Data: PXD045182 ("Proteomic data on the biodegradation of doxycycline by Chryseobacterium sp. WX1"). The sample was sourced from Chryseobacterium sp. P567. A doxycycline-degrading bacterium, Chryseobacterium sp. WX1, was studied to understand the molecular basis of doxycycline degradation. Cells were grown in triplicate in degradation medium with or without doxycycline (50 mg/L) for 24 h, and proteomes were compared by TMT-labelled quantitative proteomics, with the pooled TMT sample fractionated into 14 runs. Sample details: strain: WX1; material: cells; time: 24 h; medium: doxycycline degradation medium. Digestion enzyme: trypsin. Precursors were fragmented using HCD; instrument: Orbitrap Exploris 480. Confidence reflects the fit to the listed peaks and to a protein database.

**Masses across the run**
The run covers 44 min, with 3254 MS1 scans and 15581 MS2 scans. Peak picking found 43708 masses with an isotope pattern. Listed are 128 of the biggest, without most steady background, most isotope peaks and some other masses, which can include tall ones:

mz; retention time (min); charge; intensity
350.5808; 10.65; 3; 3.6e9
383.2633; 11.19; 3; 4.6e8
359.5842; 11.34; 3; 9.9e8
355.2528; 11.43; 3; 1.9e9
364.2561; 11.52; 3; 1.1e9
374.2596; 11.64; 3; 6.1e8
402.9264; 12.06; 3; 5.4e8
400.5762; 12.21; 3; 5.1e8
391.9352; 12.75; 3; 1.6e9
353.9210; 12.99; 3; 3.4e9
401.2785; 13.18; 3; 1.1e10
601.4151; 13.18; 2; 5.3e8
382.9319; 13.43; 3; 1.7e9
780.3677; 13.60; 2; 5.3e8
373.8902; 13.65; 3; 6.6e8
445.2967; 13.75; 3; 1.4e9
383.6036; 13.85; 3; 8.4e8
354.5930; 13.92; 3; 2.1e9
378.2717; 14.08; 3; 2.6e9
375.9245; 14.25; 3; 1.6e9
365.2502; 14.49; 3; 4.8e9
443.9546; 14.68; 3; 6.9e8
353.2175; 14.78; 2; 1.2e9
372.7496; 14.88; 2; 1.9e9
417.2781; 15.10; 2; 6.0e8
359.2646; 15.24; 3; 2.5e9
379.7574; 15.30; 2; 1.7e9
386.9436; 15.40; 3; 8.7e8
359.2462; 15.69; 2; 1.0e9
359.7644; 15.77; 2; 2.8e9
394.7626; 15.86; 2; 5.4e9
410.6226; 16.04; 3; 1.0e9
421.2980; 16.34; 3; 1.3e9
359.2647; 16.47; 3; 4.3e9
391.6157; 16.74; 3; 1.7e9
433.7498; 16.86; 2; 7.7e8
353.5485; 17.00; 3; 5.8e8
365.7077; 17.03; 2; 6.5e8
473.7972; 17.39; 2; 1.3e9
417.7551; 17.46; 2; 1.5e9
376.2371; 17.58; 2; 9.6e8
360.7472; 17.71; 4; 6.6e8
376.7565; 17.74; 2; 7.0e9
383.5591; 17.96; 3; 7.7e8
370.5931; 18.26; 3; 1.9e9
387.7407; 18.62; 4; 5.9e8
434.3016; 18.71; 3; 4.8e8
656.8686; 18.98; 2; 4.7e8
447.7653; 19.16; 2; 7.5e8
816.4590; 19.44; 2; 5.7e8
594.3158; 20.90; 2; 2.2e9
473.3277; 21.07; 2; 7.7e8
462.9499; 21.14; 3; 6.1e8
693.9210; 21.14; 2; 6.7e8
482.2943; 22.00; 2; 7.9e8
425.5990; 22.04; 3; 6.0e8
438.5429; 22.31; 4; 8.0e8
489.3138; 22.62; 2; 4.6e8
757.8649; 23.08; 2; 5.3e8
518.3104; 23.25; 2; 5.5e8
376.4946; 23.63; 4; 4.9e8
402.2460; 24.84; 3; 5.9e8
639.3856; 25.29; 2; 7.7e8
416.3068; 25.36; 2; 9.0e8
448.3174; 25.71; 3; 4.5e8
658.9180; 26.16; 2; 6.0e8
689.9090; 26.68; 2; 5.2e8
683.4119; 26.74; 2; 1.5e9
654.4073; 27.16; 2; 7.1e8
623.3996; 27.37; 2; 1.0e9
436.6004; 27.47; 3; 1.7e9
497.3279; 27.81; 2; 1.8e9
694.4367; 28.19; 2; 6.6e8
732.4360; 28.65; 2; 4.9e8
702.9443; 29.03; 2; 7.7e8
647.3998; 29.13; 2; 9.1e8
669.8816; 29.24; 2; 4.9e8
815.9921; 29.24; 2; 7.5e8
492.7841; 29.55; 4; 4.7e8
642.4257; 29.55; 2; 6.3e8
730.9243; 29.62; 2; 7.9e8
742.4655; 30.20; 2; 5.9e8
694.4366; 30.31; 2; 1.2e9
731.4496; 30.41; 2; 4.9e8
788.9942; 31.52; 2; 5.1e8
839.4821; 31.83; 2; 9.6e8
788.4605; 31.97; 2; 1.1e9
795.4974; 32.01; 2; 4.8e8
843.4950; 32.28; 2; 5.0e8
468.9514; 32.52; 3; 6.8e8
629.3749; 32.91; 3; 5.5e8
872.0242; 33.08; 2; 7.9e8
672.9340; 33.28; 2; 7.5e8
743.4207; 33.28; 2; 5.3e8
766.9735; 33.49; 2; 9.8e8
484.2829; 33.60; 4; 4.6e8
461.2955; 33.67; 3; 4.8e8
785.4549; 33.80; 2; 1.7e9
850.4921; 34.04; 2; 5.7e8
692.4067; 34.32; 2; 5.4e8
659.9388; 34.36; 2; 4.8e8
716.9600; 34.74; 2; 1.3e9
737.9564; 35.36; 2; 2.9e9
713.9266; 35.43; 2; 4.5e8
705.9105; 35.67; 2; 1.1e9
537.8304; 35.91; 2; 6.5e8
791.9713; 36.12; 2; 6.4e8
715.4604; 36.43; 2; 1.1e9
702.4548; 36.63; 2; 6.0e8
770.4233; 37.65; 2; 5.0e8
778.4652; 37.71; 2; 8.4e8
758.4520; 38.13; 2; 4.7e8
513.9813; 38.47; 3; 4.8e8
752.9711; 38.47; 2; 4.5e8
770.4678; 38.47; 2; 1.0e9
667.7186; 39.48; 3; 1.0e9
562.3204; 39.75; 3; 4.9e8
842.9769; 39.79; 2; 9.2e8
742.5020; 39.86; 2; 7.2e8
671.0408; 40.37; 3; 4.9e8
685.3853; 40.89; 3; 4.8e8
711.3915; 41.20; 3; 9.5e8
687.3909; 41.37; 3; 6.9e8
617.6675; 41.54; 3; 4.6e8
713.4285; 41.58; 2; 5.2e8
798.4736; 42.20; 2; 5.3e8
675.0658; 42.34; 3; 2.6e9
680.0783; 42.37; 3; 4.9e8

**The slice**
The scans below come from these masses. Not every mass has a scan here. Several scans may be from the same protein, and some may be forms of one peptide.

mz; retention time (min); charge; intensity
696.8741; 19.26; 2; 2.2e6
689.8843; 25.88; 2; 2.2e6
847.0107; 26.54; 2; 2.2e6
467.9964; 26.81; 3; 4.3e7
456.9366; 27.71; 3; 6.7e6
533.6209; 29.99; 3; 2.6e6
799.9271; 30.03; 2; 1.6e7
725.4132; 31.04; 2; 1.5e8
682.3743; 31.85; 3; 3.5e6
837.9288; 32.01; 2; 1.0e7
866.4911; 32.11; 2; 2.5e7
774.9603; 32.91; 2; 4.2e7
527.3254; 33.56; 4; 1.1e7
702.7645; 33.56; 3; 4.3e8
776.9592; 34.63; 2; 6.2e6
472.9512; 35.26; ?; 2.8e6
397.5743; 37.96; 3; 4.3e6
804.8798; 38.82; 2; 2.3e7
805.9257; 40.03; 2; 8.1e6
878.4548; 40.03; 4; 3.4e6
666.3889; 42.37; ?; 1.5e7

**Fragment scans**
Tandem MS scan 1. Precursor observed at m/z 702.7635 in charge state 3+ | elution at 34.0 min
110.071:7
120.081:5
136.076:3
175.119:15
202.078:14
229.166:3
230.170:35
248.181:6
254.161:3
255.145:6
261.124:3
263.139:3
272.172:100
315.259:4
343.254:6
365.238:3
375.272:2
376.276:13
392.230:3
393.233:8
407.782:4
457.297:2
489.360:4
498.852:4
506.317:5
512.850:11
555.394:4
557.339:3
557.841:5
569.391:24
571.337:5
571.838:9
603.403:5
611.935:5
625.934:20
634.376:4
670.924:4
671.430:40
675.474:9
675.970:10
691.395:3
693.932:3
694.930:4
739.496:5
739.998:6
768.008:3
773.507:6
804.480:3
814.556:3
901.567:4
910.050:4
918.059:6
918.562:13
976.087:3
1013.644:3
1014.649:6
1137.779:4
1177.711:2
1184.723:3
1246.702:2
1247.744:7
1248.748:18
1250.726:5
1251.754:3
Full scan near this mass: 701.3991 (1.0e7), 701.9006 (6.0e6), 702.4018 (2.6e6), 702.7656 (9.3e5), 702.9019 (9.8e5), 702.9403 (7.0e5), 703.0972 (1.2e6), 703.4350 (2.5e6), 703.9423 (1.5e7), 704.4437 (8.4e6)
Assignments: 175.119 = y1 +R | 272.172 = y2 +P | 343.254 = b1 +[TMT6plex]-I | 457.297 = b2 +N | 814.556 = b3 +K[TMT6plex] | 407.782 = b3++ | 512.850 = b5++ +PL | 1137.779 = b6 +L | 569.391 = b6++ | 625.934 = b7++ +I | 675.474 = b8++ +V | 739.496 = b9++ +Q | 768.008 = b10++ +G | 918.059 = b13++ +AND | 254.161 = y2-H2O | 255.145 = y2-NH3 | 315.259 = a1 | 230.170 = cleaved tag | 675.970 = b8++ iso1 | 739.998 = b9++ iso1 | 918.562 = b13++ iso1
Likeliest peptide: [TMT6plex]-INK[TMT6plex]PLLIVQGANDPR - 99%
Protein: S9 family peptidase (EU348_11230, A0A411DMX8, Chryseobacterium indologenes)

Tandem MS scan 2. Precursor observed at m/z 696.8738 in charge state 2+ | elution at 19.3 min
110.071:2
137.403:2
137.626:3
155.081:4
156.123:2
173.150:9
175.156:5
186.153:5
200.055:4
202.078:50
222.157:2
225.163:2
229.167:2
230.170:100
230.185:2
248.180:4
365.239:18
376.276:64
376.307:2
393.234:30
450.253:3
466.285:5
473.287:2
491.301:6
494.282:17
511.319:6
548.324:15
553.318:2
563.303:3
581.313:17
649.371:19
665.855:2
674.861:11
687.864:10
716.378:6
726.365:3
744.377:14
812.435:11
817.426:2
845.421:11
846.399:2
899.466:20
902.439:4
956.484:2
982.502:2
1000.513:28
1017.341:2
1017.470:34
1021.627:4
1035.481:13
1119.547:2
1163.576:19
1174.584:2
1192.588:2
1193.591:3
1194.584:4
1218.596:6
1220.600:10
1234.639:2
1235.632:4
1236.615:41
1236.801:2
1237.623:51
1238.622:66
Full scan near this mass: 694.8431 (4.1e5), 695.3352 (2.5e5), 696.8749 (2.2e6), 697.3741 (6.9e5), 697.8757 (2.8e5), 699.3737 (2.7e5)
Assignments: 376.276 = y1 +K[TMT6plex] | 491.301 = y2 +D | 548.324 = y3 +G | 649.371 = y4 +T | 812.435 = y5 +Y | 899.466 = y6 +S | 1000.513 = y7 +T | 393.234 = b1 +[TMT6plex]-Y | 494.282 = b2 +T | 581.313 = b3 +S | 744.377 = b4 +Y | 845.421 = b5 +T | 902.439 = b6 +G | 1017.470 = b7 +D | 473.287 = y2-H2O | 982.502 = y7-H2O | 563.303 = b3-H2O | 726.365 = b4-H2O | 365.239 = a1 | 466.285 = a2 | 553.318 = a3 | 716.378 = a4 | 817.426 = a5 | 687.864 = precursor-H2O++ | 230.170 = cleaved tag
Likeliest peptide: [TMT6plex]-YTSYTGDK[TMT6plex] - 99%
Protein: S9 family peptidase (EU348_11230, A0A411DMX8, Chryseobacterium indologenes)

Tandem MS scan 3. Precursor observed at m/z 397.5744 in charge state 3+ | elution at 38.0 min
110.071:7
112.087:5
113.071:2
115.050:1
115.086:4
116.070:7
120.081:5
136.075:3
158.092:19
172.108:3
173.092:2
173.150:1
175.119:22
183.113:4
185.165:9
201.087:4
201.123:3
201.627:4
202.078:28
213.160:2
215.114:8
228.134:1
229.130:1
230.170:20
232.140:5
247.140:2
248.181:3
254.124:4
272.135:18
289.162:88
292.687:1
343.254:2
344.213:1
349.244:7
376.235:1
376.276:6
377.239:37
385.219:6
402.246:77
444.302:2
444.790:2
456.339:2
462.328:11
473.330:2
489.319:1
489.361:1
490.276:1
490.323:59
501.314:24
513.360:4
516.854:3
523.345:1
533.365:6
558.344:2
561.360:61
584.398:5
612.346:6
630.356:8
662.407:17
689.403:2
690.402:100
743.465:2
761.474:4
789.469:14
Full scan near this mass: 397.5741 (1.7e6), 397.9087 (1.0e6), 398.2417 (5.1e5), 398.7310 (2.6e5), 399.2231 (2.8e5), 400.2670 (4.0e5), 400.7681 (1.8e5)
Assignments: 175.119 = y1 +R | 232.140 = y2 +G | 289.162 = y3 +G | 402.246 = y4 +I | 201.627 = y4++ | 501.314 = y5 +V | 630.356 = y6 +E | 377.239 = b1 +[TMT6plex]-F | 490.323 = b2 +L | 561.360 = b3 +A | 690.402 = b4 +E | 789.469 = b5 +V | 158.092 = y1-NH3 | 215.114 = y2-NH3 | 272.135 = y3-NH3 | 385.219 = y4-NH3 | 612.346 = y6-H2O | 349.244 = a1 | 462.328 = a2 | 533.365 = a3 | 662.407 = a4 | 761.474 = a5 | 115.050 = internal GG | 173.092 = internal AE-CO | 185.165 = internal VI-CO | 201.087 = internal AE | 213.160 = internal VI | 228.134 = internal IGG | 112.087 = immonium R-NH3 | 120.081 = immonium F | 230.170 = cleaved tag
Likeliest peptide: [TMT6plex]-FLAEVIGGR - 98%
Protein: S9 family peptidase (EU348_11230, A0A411DMX8, Chryseobacterium indologenes)

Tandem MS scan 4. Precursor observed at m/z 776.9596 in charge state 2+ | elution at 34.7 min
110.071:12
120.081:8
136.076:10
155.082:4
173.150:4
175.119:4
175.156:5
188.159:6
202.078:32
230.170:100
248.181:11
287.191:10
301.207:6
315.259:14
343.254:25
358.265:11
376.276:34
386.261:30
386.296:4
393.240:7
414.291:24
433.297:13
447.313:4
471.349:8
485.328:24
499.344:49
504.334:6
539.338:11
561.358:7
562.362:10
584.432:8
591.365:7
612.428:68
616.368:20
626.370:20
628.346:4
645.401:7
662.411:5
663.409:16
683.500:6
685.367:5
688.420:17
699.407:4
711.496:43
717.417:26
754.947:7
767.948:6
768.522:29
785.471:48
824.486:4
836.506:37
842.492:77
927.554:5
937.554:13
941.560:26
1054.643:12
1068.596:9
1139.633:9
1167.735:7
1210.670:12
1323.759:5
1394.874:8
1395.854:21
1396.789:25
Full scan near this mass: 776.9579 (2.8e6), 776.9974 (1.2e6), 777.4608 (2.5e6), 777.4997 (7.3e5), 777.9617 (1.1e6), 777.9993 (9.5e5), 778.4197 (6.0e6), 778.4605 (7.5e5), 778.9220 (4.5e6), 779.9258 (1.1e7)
Assignments: 376.276 = y1 +K[TMT6plex] | 539.338 = y2 +Y | 626.370 = y3 +S | 836.506 = y5 +PI | 937.554 = y6 +T | 1068.596 = y7 +M | 1139.633 = y8 +A | 1210.670 = y9 +A | 343.254 = b1 +[TMT6plex]-L | 414.291 = b2 +A | 485.328 = b3 +A | 616.368 = b4 +M | 717.417 = b5 +T | 927.554 = b7 +PI | 358.265 = y1-H2O | 699.407 = b5-H2O | 315.259 = a1 | 386.296 = a2 | 136.076 = immonium Y | 230.170 = cleaved tag
Likeliest peptide: [TMT6plex]-LAAMTPISYK[TMT6plex] - 99%
Protein: S9 family peptidase (EU348_11230, A0A411DMX8, Chryseobacterium indologenes)

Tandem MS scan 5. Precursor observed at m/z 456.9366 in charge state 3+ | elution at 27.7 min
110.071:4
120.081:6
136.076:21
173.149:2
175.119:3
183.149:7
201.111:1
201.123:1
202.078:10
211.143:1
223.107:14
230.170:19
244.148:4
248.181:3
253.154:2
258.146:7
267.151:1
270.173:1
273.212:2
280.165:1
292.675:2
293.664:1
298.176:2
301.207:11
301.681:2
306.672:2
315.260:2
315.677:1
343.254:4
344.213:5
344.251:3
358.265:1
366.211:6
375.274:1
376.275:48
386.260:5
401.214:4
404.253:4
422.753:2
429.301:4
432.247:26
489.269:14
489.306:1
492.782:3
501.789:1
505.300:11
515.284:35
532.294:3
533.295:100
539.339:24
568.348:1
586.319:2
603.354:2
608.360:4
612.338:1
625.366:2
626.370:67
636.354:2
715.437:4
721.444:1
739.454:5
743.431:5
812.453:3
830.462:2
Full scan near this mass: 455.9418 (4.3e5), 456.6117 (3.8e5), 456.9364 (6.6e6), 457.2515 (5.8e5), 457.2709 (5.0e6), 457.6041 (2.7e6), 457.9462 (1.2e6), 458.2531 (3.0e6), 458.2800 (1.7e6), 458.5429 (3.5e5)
Against scan 4, this peptide measures about 184.12 Da lighter. The peaks in common include that scan's y1, y2 and y3. Moved by the same mass: scan 4's b3 to 301.207 (b1 here), b4 to 432.247 (b2 here), b5 to 533.295 (b3 here), b7 to 743.431 (b5 here).
Assignments: 376.275 = y1 +K[TMT6plex] | 539.339 = y2 +Y | 270.173 = y2++ | 626.370 = y3 +S | 739.454 = y4 +I | 301.207 = b1 +[TMT6plex]-A | 432.247 = b2 +M | 533.295 = b3 +T | 743.431 = b5 +PI | 830.462 = b6 +S | 358.265 = y1-H2O | 608.360 = y3-H2O | 721.444 = y4-H2O | 515.284 = b3-H2O | 612.338 = b4-H2O | 812.453 = b6-H2O | 273.212 = a1 | 404.253 = a2 | 505.300 = a3 | 715.437 = a5 | 183.149 = internal PI-CO | 201.123 = internal IS | 211.143 = internal PI | 280.165 = internal PIS-H2O | 298.176 = internal PIS | 136.076 = immonium Y | 230.170 = cleaved tag
Likeliest peptide: [TMT6plex]-AMTPISYK[TMT6plex] - 99%
Protein: S9 family peptidase (EU348_11230, A0A411DMX8, Chryseobacterium indologenes)

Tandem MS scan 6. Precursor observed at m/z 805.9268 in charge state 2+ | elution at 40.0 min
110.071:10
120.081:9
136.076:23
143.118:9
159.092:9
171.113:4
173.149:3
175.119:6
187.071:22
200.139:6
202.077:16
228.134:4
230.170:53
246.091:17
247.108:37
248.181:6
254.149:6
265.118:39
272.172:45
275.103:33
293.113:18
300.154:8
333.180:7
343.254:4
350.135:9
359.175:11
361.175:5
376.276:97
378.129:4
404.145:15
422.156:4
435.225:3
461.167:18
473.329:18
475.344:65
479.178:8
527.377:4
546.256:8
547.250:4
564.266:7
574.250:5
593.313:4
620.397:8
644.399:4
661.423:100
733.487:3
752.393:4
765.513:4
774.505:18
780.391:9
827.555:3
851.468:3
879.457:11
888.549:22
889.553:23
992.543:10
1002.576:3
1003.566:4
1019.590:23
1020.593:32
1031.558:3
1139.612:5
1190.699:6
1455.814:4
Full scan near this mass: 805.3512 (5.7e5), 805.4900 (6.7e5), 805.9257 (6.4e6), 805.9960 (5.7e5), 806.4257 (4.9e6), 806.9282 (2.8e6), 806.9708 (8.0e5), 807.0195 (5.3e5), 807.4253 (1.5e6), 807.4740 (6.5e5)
Assignments: 376.276 = y1 +K[TMT6plex] | 475.344 = y2 +V | 661.423 = y3 +W | 774.505 = y4 +I | 888.549 = y5 +N | 1019.590 = y6 +M | 293.113 = b2 +EY | 422.156 = b3 +E | 479.178 = b4 +G | 644.399 = y3-NH3 | 275.103 = b2-H2O | 404.145 = b3-H2O | 461.167 = b4-H2O | 574.250 = b5-H2O | 265.118 = a2 | 143.118 = internal GI-CO | 171.113 = internal GI | 187.071 = internal EG | 200.139 = internal NI-CO | 228.134 = internal NI | 246.091 = internal MN | 300.154 = internal EGI | 350.135 = internal YEG | 359.175 = internal IMN | 136.076 = immonium Y | 159.092 = immonium W | 230.170 = cleaved tag | 889.553 = y5 iso1
Likeliest peptide: EYEGIMNIWVK[TMT6plex] - 99%
Protein: S9 family peptidase (EU348_11230, A0A411DMX8, Chryseobacterium indologenes)

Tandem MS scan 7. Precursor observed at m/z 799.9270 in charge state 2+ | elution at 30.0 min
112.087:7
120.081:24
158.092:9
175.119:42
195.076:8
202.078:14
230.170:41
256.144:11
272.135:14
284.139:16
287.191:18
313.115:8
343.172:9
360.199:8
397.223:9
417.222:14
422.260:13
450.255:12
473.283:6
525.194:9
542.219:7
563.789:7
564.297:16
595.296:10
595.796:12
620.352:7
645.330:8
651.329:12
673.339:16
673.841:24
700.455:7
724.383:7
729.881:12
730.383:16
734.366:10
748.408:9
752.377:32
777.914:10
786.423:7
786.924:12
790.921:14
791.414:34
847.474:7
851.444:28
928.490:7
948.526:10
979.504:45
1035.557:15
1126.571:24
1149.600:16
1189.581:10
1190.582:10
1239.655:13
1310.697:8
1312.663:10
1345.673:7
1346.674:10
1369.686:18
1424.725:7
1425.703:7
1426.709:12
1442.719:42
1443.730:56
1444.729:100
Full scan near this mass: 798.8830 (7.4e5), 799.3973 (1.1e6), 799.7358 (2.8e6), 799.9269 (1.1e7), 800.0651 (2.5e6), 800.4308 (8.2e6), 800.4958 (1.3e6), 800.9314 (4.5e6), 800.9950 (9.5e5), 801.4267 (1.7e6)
Assignments: 175.119 = y1 +R | 360.199 = y3 +AN | 473.283 = y4 +L | 620.352 = y5 +F | 748.408 = y6 +Q | 847.474 = y7 +V | 948.526 = y8 +T | 1035.557 = y9 +S | 1149.600 = y10 +N | 1312.663 = y11 +Y | 287.191 = b1 +[TMT6plex]-G | 450.255 = b2 +Y | 564.297 = b3 +N | 651.329 = b4 +S | 752.377 = b5 +T | 851.444 = b6 +V | 979.504 = b7 +Q | 1126.571 = b8 +F | 1239.655 = b9 +L | 1310.697 = b10 +A | 1424.725 = b11 +N | 158.092 = y1-NH3 | 272.135 = y2-NH3 | 343.172 = y3-NH3 | 734.366 = b5-H2O | 422.260 = a2 | 724.383 = a5 | 790.921 = precursor-H2O++ | 791.414 = precursor-NH3++ | 112.087 = immonium R-NH3 | 120.081 = immonium F | 230.170 = cleaved tag
Likeliest peptide: [TMT6plex]-GYNSTVQFLANR - 99%
Protein: S9 family peptidase (EU348_11230, A0A411DMX8, Chryseobacterium indologenes)

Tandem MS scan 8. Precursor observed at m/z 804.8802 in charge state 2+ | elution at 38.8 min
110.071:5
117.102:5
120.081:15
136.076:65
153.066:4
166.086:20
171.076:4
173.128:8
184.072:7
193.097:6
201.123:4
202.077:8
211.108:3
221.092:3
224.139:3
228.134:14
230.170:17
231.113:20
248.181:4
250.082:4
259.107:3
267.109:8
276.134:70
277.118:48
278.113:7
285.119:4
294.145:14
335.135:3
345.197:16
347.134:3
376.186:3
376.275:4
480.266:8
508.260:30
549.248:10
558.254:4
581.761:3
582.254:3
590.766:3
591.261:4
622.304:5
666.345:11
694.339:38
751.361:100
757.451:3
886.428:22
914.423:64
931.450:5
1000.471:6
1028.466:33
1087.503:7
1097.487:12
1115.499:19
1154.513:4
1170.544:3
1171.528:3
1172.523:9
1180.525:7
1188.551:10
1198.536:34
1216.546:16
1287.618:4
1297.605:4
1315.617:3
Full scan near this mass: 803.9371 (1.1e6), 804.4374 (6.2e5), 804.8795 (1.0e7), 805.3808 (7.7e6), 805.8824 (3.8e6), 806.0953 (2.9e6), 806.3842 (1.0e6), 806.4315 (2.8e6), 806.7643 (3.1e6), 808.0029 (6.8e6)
Assignments: 166.086 = y1 +F | 294.145 = y2 +Q | 345.197 = b1 +[TMT6plex]-D | 508.260 = b2 +Y | 694.339 = b3 +W | 751.361 = b4 +G | 914.423 = b5 +Y | 1028.466 = b6 +N | 1115.499 = b7 +S | 1216.546 = b8 +T | 1315.617 = b9 +V | 276.134 = y2-H2O | 277.118 = y2-NH3 | 376.186 = y3-NH3 | 1097.487 = b7-H2O | 1198.536 = b8-H2O | 1297.605 = b9-H2O | 480.266 = a2 | 666.345 = a3 | 886.428 = a5 | 1000.471 = a6 | 1087.503 = a7 | 1188.551 = a8 | 1287.618 = a9 | 173.128 = internal TV-CO | 193.097 = internal GY-CO | 201.123 = internal TV | 221.092 = internal GY | 228.134 = internal VQ | 278.113 = internal YN | 335.135 = internal GYN | 120.081 = immonium F | 136.076 = immonium Y | 230.170 = cleaved tag
Likeliest peptide: [TMT6plex]-DYWGYNSTVQF - 99%
Protein: S9 family peptidase (EU348_11230, A0A411DMX8, Chryseobacterium indologenes)

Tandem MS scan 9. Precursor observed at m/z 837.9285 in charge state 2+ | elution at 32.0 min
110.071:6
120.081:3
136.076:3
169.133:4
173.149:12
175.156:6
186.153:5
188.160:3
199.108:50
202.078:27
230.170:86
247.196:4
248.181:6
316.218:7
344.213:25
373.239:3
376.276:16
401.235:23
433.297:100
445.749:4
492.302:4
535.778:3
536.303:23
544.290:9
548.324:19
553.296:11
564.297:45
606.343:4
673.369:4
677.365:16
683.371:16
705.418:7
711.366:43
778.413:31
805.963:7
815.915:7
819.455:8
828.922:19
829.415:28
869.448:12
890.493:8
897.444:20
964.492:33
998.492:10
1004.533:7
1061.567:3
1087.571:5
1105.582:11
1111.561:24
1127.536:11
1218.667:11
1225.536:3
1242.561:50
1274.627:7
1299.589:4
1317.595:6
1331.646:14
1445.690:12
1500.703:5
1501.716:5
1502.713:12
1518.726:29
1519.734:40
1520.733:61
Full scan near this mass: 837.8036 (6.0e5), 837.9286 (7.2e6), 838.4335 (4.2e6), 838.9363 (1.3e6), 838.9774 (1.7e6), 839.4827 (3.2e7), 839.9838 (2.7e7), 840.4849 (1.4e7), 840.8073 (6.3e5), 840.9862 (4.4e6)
Assignments: 376.276 = y1 +K[TMT6plex] | 433.297 = y2 +G | 548.324 = y3 +D | 677.365 = y4 +E | 778.413 = y5 +T | 964.492 = y6 +W | 1111.561 = y7 +F | 1274.627 = y8 +Y | 1331.646 = y9 +G | 344.213 = b1 +[TMT6plex]-N | 401.235 = b2 +G | 564.297 = b3 +Y | 711.366 = b4 +F | 897.444 = b5 +W | 998.492 = b6 +T | 1127.536 = b7 +E | 1242.561 = b8 +D | 1299.589 = b9 +G | 1225.536 = b8-NH3 | 316.218 = a1 | 373.239 = a2 | 536.303 = a3 | 683.371 = a4 | 869.448 = a5 | 828.922 = precursor-H2O++ | 829.415 = precursor-NH3++ | 120.081 = immonium F | 136.076 = immonium Y | 230.170 = cleaved tag
Likeliest peptide: [TMT6plex]-NGYFWTEDGK[TMT6plex] - 99%
Protein: S9 family peptidase (EU348_11230, A0A411DMX8, Chryseobacterium indologenes)

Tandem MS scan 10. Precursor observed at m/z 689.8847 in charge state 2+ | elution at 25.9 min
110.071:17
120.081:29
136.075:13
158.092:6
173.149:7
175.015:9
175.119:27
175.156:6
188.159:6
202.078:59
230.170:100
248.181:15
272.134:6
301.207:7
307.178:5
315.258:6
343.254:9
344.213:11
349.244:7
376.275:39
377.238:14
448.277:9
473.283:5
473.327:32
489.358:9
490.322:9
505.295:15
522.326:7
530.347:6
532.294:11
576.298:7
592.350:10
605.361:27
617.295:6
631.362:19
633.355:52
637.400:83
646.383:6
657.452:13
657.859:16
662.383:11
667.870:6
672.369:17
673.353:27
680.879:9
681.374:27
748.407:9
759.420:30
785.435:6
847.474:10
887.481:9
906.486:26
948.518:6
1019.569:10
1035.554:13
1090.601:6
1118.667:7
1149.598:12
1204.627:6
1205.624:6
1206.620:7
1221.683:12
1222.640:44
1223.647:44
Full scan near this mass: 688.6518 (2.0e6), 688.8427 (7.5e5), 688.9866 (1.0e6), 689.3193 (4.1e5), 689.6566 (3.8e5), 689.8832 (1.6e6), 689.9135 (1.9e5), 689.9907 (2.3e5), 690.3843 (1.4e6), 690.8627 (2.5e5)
Compared with scan 7, this peptide measures about 220.08 Da lighter. The peaks in common include scan 7's y1, y4, y6, y7, y8 and y9. Shifted by that mass: scan 7's b3 to 344.213 (b1 here), b5 to 532.294 (b3 here), b6 to 631.362 (b4 here), b7 to 759.420 (b5 here), b8 to 906.486 (b6 here).
Assignments: 175.119 = y1 +R | 473.283 = y4 +LAN | 748.407 = y6 +QF | 847.474 = y7 +V | 948.518 = y8 +T | 1035.554 = y9 +S | 344.213 = b1 +[TMT6plex]-N | 532.294 = b3 +ST | 631.362 = b4 +V | 759.420 = b5 +Q | 906.486 = b6 +F | 1019.569 = b7 +L | 1090.601 = b8 +A | 158.092 = y1-NH3 | 272.134 = y2-NH3 | 680.879 = precursor-H2O++ | 681.374 = precursor-NH3++ | 120.081 = immonium F | 230.170 = cleaved tag
Likeliest peptide: [TMT6plex]-NSTVQFLANR - 99%
Protein: S9 family peptidase (EU348_11230, A0A411DMX8, Chryseobacterium indologenes)

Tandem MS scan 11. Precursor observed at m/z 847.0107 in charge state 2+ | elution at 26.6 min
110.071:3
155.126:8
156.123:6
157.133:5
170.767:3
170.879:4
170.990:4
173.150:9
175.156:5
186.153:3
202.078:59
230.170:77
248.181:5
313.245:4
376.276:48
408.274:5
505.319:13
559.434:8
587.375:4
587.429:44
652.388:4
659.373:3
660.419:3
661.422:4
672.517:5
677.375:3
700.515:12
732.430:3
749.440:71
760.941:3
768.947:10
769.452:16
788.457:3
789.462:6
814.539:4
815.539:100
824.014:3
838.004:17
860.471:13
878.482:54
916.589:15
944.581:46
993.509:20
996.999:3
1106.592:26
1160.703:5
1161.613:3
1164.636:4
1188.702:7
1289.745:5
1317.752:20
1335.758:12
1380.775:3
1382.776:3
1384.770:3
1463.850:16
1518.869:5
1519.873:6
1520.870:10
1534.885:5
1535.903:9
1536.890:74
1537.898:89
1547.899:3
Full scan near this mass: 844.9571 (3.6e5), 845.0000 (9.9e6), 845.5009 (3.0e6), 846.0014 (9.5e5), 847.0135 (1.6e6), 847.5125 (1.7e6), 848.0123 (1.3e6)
Assignments: 376.276 = y1 +K[TMT6plex] | 505.319 = y2 +E | 652.388 = y3 +F | 749.440 = y4 +P | 878.482 = y5 +E | 993.509 = y6 +D | 1106.592 = y7 +I | 587.429 = b1 +[TMT6plex]-K[TMT6plex] | 700.515 = b2 +I | 815.539 = b3 +D | 944.581 = b4 +E | 1188.702 = b6 +PF | 1317.752 = b7 +E | 659.373 = b7++ | 860.471 = y5-H2O | 559.434 = a1 | 672.517 = a2 | 916.589 = a4 | 1160.703 = a6 | 1289.745 = a7 | 838.004 = precursor-H2O++ | 230.170 = cleaved tag
Likeliest peptide: [TMT6plex]-K[TMT6plex]IDEPFEK[TMT6plex] - 99%
Protein: S9 family peptidase (EU348_11230, A0A411DMX8, Chryseobacterium indologenes)

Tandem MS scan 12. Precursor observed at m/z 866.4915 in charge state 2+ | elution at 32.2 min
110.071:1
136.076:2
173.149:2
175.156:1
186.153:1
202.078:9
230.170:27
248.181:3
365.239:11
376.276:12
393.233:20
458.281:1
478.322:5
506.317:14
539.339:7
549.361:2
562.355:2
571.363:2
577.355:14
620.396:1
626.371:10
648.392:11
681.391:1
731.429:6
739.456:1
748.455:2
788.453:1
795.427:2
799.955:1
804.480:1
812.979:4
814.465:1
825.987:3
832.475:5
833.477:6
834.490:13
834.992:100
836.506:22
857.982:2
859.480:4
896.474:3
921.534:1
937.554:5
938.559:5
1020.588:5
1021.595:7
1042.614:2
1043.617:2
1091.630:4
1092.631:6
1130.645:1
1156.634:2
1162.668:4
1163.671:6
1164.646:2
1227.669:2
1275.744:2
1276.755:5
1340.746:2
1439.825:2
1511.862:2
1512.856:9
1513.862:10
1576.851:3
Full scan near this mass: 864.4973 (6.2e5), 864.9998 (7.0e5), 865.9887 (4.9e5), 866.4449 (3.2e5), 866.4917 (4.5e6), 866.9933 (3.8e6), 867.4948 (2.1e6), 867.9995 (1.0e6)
Relative to scan 4, this peptide measures about 179.06 Da heavier. The peaks in common include that scan's y1, y2, y3, y5 and y6. Shifted by that mass: that scan's b4 to 795.427 (b5 here), b5 to 896.474 (b6 here).
Assignments: 376.276 = y1 +K[TMT6plex] | 539.339 = y2 +Y | 626.371 = y3 +S | 739.456 = y4 +I | 836.506 = y5 +P | 937.554 = y6 +T | 393.233 = b1 +[TMT6plex]-Y | 506.317 = b2 +L | 577.355 = b3 +A | 648.392 = b4 +A | 795.427 = b5 +M[Oxidation] | 896.474 = b6 +T | 1020.588 = y7-CH4SO | 1091.630 = y8-CH4SO | 1162.668 = y9-CH4SO | 1275.744 = y10-CH4SO | 731.429 = b5-CH4SO | 832.475 = b6-CH4SO | 1042.614 = b8-CH4SO | 365.239 = a1 | 478.322 = a2 | 549.361 = a3 | 620.396 = a4 | 834.490 = precursor-CH4SO++ | 857.982 = precursor-NH3++ | 136.076 = immonium Y | 230.170 = cleaved tag | 938.559 = y6 iso1
Likeliest peptide: [TMT6plex]-YLAAM[Oxidation]TPISYK[TMT6plex] - 99%
Protein: S9 family peptidase (EU348_11230, A0A411DMX8, Chryseobacterium indologenes)

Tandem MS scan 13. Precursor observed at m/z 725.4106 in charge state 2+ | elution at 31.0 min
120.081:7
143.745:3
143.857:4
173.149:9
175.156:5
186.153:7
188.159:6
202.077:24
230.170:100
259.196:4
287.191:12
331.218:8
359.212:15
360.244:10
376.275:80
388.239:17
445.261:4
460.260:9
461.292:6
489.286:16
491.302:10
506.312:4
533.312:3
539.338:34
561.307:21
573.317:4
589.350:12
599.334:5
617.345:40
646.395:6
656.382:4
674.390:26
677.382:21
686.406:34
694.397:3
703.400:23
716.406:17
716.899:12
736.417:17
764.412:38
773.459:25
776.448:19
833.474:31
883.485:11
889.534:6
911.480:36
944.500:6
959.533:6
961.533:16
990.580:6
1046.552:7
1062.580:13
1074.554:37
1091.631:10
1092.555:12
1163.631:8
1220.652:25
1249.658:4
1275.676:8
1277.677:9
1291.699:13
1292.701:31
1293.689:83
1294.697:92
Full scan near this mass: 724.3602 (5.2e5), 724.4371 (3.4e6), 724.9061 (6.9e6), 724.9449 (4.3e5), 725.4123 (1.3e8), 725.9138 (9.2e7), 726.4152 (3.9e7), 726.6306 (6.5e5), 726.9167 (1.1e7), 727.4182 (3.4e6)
Assignments: 376.275 = y1 +K[TMT6plex] | 539.338 = y2 +Y | 686.406 = y3 +F | 833.474 = y4 +F | 961.533 = y5 +Q | 1062.580 = y6 +T | 1163.631 = y7 +T | 287.191 = b1 +[TMT6plex]-G | 388.239 = b2 +T | 489.286 = b3 +T | 617.345 = b4 +Q | 764.412 = b5 +F | 911.480 = b6 +F | 1074.554 = b7 +Y | 944.500 = y5-NH3 | 573.317 = y7-H2O++ | 599.334 = b4-H2O | 259.196 = a1 | 360.244 = a2 | 461.292 = a3 | 589.350 = a4 | 736.417 = a5 | 883.485 = a6 | 1046.552 = a7 | 716.406 = precursor-H2O++ | 716.899 = precursor-NH3++ | 120.081 = immonium F | 230.170 = cleaved tag
Likeliest peptide: [TMT6plex]-GTTQFFYK[TMT6plex] - 99%
Protein: S9 family peptidase (EU348_11230, A0A411DMX8, Chryseobacterium indologenes)

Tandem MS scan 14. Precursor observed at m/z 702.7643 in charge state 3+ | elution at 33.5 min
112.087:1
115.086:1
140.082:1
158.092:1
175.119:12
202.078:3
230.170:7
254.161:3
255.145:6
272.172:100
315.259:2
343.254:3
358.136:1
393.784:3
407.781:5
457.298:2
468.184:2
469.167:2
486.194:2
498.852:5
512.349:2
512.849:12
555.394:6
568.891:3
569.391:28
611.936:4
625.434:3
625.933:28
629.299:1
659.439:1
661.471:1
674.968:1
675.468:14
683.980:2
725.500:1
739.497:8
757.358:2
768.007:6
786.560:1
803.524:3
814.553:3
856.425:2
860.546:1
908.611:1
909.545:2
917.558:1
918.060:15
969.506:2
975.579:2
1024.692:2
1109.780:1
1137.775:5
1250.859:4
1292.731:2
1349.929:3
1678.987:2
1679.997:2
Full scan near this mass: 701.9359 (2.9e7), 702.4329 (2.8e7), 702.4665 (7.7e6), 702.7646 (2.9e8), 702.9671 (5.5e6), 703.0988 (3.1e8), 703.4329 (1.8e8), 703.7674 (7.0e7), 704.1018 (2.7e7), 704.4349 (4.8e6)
Same precursor as scan 1. The peaks in common include that scan's b6++, b7++, b8++, b9++, b10++, b13++, y1 and y2.
Assignments: 175.119 = y1 +R | 272.172 = y2 +P | 629.299 = y6 | 757.358 = y7 +Q | 856.425 = y8 +V | 969.506 = y9 +I | 1292.731 = y12 +PLL | 343.254 = b1 +[TMT6plex]-I | 457.298 = b2 +N | 814.553 = b3 +K[TMT6plex] | 407.781 = b3++ | 1024.692 = b5 +PL | 512.849 = b5++ | 1137.775 = b6 +L | 569.391 = b6++ | 1250.859 = b7 +I | 625.933 = b7++ | 1349.929 = b8 +V | 675.468 = b8++ | 739.497 = b9++ +Q | 768.007 = b10++ +G | 803.524 = b11++ +A | 860.546 = b12++ +N | 918.060 = b13++ +D | 158.092 = y1-NH3 | 254.161 = y2-H2O | 255.145 = y2-NH3 | 909.545 = b13-NH3++ | 315.259 = a1 | 786.560 = a3 | 1109.780 = a6 | 358.136 = internal GAND | 112.087 = immonium R-NH3 | 230.170 = cleaved tag
Likeliest peptide: [TMT6plex]-INK[TMT6plex]PLLIVQGANDPR - 99%
Protein: S9 family peptidase (EU348_11230, A0A411DMX8, Chryseobacterium indologenes)

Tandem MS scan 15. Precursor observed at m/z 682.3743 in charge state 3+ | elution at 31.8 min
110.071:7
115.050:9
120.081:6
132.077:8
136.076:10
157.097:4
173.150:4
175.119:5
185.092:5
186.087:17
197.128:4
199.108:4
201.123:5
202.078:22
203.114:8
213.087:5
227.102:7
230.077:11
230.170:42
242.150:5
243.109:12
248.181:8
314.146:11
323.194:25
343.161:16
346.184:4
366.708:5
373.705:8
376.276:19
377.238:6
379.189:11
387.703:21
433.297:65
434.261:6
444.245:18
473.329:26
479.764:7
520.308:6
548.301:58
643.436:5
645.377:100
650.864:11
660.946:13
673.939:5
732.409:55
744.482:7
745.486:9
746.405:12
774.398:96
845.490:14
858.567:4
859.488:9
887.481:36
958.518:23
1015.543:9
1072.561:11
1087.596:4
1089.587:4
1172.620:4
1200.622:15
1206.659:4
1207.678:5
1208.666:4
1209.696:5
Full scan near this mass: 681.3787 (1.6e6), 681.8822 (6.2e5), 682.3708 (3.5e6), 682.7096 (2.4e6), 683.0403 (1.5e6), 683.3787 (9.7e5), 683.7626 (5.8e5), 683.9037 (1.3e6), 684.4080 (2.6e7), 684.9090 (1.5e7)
Assignments: 376.276 = y1 +K[TMT6plex] | 433.297 = y2 +G | 645.377 = y4 +PD | 323.194 = y4++ | 732.409 = y5 +S | 366.708 = y5++ | 845.490 = y6 +L | 1087.596 = y9 +GGQ | 377.238 = b1 +[TMT6plex]-F | 434.261 = b2 +G | 548.301 = b3 +N | 774.398 = b5 +PE | 887.481 = b6 +I | 958.518 = b7 +A | 1015.543 = b8 +G | 1072.561 = b9 +G | 1200.622 = b10 +Q | 520.308 = a3 | 746.405 = a5 | 859.488 = a6 | 1172.620 = a10 | 115.050 = internal GG | 157.097 = internal SP-CO | 185.092 = internal SP | 186.087 = internal GQ | 199.108 = internal PE-CO | 201.123 = internal LS | 213.087 = internal PD | 227.102 = internal PE | 242.150 = internal QL | 243.109 = internal GGQ | 314.146 = internal AGGQ | 120.081 = immonium F | 230.170 = cleaved tag
Likeliest peptide: [TMT6plex]-FGNPEIAGGQLSPDGK[TMT6plex] - 99%
Protein: S9 family peptidase (EU348_11230, A0A411DMX8, Chryseobacterium indologenes)

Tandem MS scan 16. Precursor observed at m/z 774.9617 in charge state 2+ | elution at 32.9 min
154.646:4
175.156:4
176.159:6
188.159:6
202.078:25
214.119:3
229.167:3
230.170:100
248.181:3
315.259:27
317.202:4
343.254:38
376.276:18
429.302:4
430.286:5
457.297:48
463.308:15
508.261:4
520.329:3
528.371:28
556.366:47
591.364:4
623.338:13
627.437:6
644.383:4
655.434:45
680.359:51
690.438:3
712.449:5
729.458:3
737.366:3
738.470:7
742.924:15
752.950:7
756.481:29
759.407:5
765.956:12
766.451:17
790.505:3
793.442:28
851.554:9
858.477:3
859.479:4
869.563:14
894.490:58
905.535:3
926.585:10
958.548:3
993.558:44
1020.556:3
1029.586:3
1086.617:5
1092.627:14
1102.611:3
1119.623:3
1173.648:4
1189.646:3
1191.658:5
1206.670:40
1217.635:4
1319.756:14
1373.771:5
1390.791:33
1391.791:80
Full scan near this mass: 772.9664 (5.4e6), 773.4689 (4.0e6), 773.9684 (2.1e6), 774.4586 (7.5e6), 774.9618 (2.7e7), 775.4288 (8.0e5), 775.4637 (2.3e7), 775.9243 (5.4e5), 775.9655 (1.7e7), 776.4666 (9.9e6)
Assignments: 376.276 = y1 +K[TMT6plex] | 463.308 = y2 +S | 623.338 = y3 +C[Carbamidomethyl] | 680.359 = y4 +G | 793.442 = y5 +L | 894.490 = y6 +T | 993.558 = y7 +V | 1092.627 = y8 +V | 1206.670 = y9 +N | 343.254 = b1 +[TMT6plex]-I | 457.297 = b2 +N | 556.366 = b3 +V | 655.434 = b4 +V | 756.481 = b5 +T | 869.563 = b6 +L | 926.585 = b7 +G | 1086.617 = b8 +C[Carbamidomethyl] | 1173.648 = b9 +S | 1189.646 = y9-NH3 | 738.470 = b5-H2O | 851.554 = b6-H2O | 315.259 = a1 | 429.302 = a2 | 528.371 = a3 | 627.437 = a4 | 765.956 = precursor-H2O++ | 766.451 = precursor-NH3++ | 214.119 = internal NV | 230.170 = cleaved tag
Likeliest peptide: [TMT6plex]-INVVTLGC[Carbamidomethyl]SK[TMT6plex] - 99%
Protein: Ribosomal protein uS12 methylthiotransferase RimO (rimO, A0A411DJP6, Chryseobacterium indologenes)

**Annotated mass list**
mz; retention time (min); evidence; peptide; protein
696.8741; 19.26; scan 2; [TMT6plex]-YTSYTGDK[TMT6plex]; S9 family peptidase (A0A411DMX8)
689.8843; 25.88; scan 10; [TMT6plex]-NSTVQFLANR; S9 family peptidase (A0A411DMX8)
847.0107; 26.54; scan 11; [TMT6plex]-K[TMT6plex]IDEPFEK[TMT6plex]; S9 family peptidase (A0A411DMX8)
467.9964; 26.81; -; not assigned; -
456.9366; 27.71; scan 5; [TMT6plex]-AMTPISYK[TMT6plex]; S9 family peptidase (A0A411DMX8)
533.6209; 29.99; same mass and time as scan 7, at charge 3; [TMT6plex]-GYNSTVQFLANR; S9 family peptidase (A0A411DMX8)
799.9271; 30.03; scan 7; [TMT6plex]-GYNSTVQFLANR; S9 family peptidase (A0A411DMX8)
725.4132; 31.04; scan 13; [TMT6plex]-GTTQFFYK[TMT6plex]; S9 family peptidase (A0A411DMX8)
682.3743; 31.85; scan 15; [TMT6plex]-FGNPEIAGGQLSPDGK[TMT6plex]; S9 family peptidase (A0A411DMX8)
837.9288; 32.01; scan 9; [TMT6plex]-NGYFWTEDGK[TMT6plex]; S9 family peptidase (A0A411DMX8)
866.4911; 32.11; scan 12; [TMT6plex]-YLAAM[Oxidation]TPISYK[TMT6plex]; S9 family peptidase (A0A411DMX8)
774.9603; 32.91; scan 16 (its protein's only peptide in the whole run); [TMT6plex]-INVVTLGC[Carbamidomethyl]SK[TMT6plex]; rimO (rests on one peptide)
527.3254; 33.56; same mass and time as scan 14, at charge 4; [TMT6plex]-INK[TMT6plex]PLLIVQGANDPR; S9 family peptidase (A0A411DMX8)
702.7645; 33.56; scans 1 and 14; [TMT6plex]-INK[TMT6plex]PLLIVQGANDPR; S9 family peptidase (A0A411DMX8)
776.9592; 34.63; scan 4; [TMT6plex]-LAAMTPISYK[TMT6plex]; S9 family peptidase (A0A411DMX8)
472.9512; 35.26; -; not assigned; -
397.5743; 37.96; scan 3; [TMT6plex]-FLAEVIGGR; S9 family peptidase (A0A411DMX8)
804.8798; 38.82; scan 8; [TMT6plex]-DYWGYNSTVQF; S9 family peptidase (A0A411DMX8)
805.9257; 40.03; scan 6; EYEGIMNIWVK[TMT6plex]; S9 family peptidase (A0A411DMX8)
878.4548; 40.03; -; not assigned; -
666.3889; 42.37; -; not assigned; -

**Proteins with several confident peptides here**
- Scans 1, 2, 3, 4, 5, 6, 7, 8, 9, 10, 11, 12, 13, 14 and 15: 14 peptides of S9 family peptidase (EU348_11230, A0A411DMX8, Chryseobacterium indologenes). These scans cover residues 31-46, 53-71, 83-92, 203-210, 290-297, 374-384, 421-435, 569-583 and 631-639 of its 677 residues.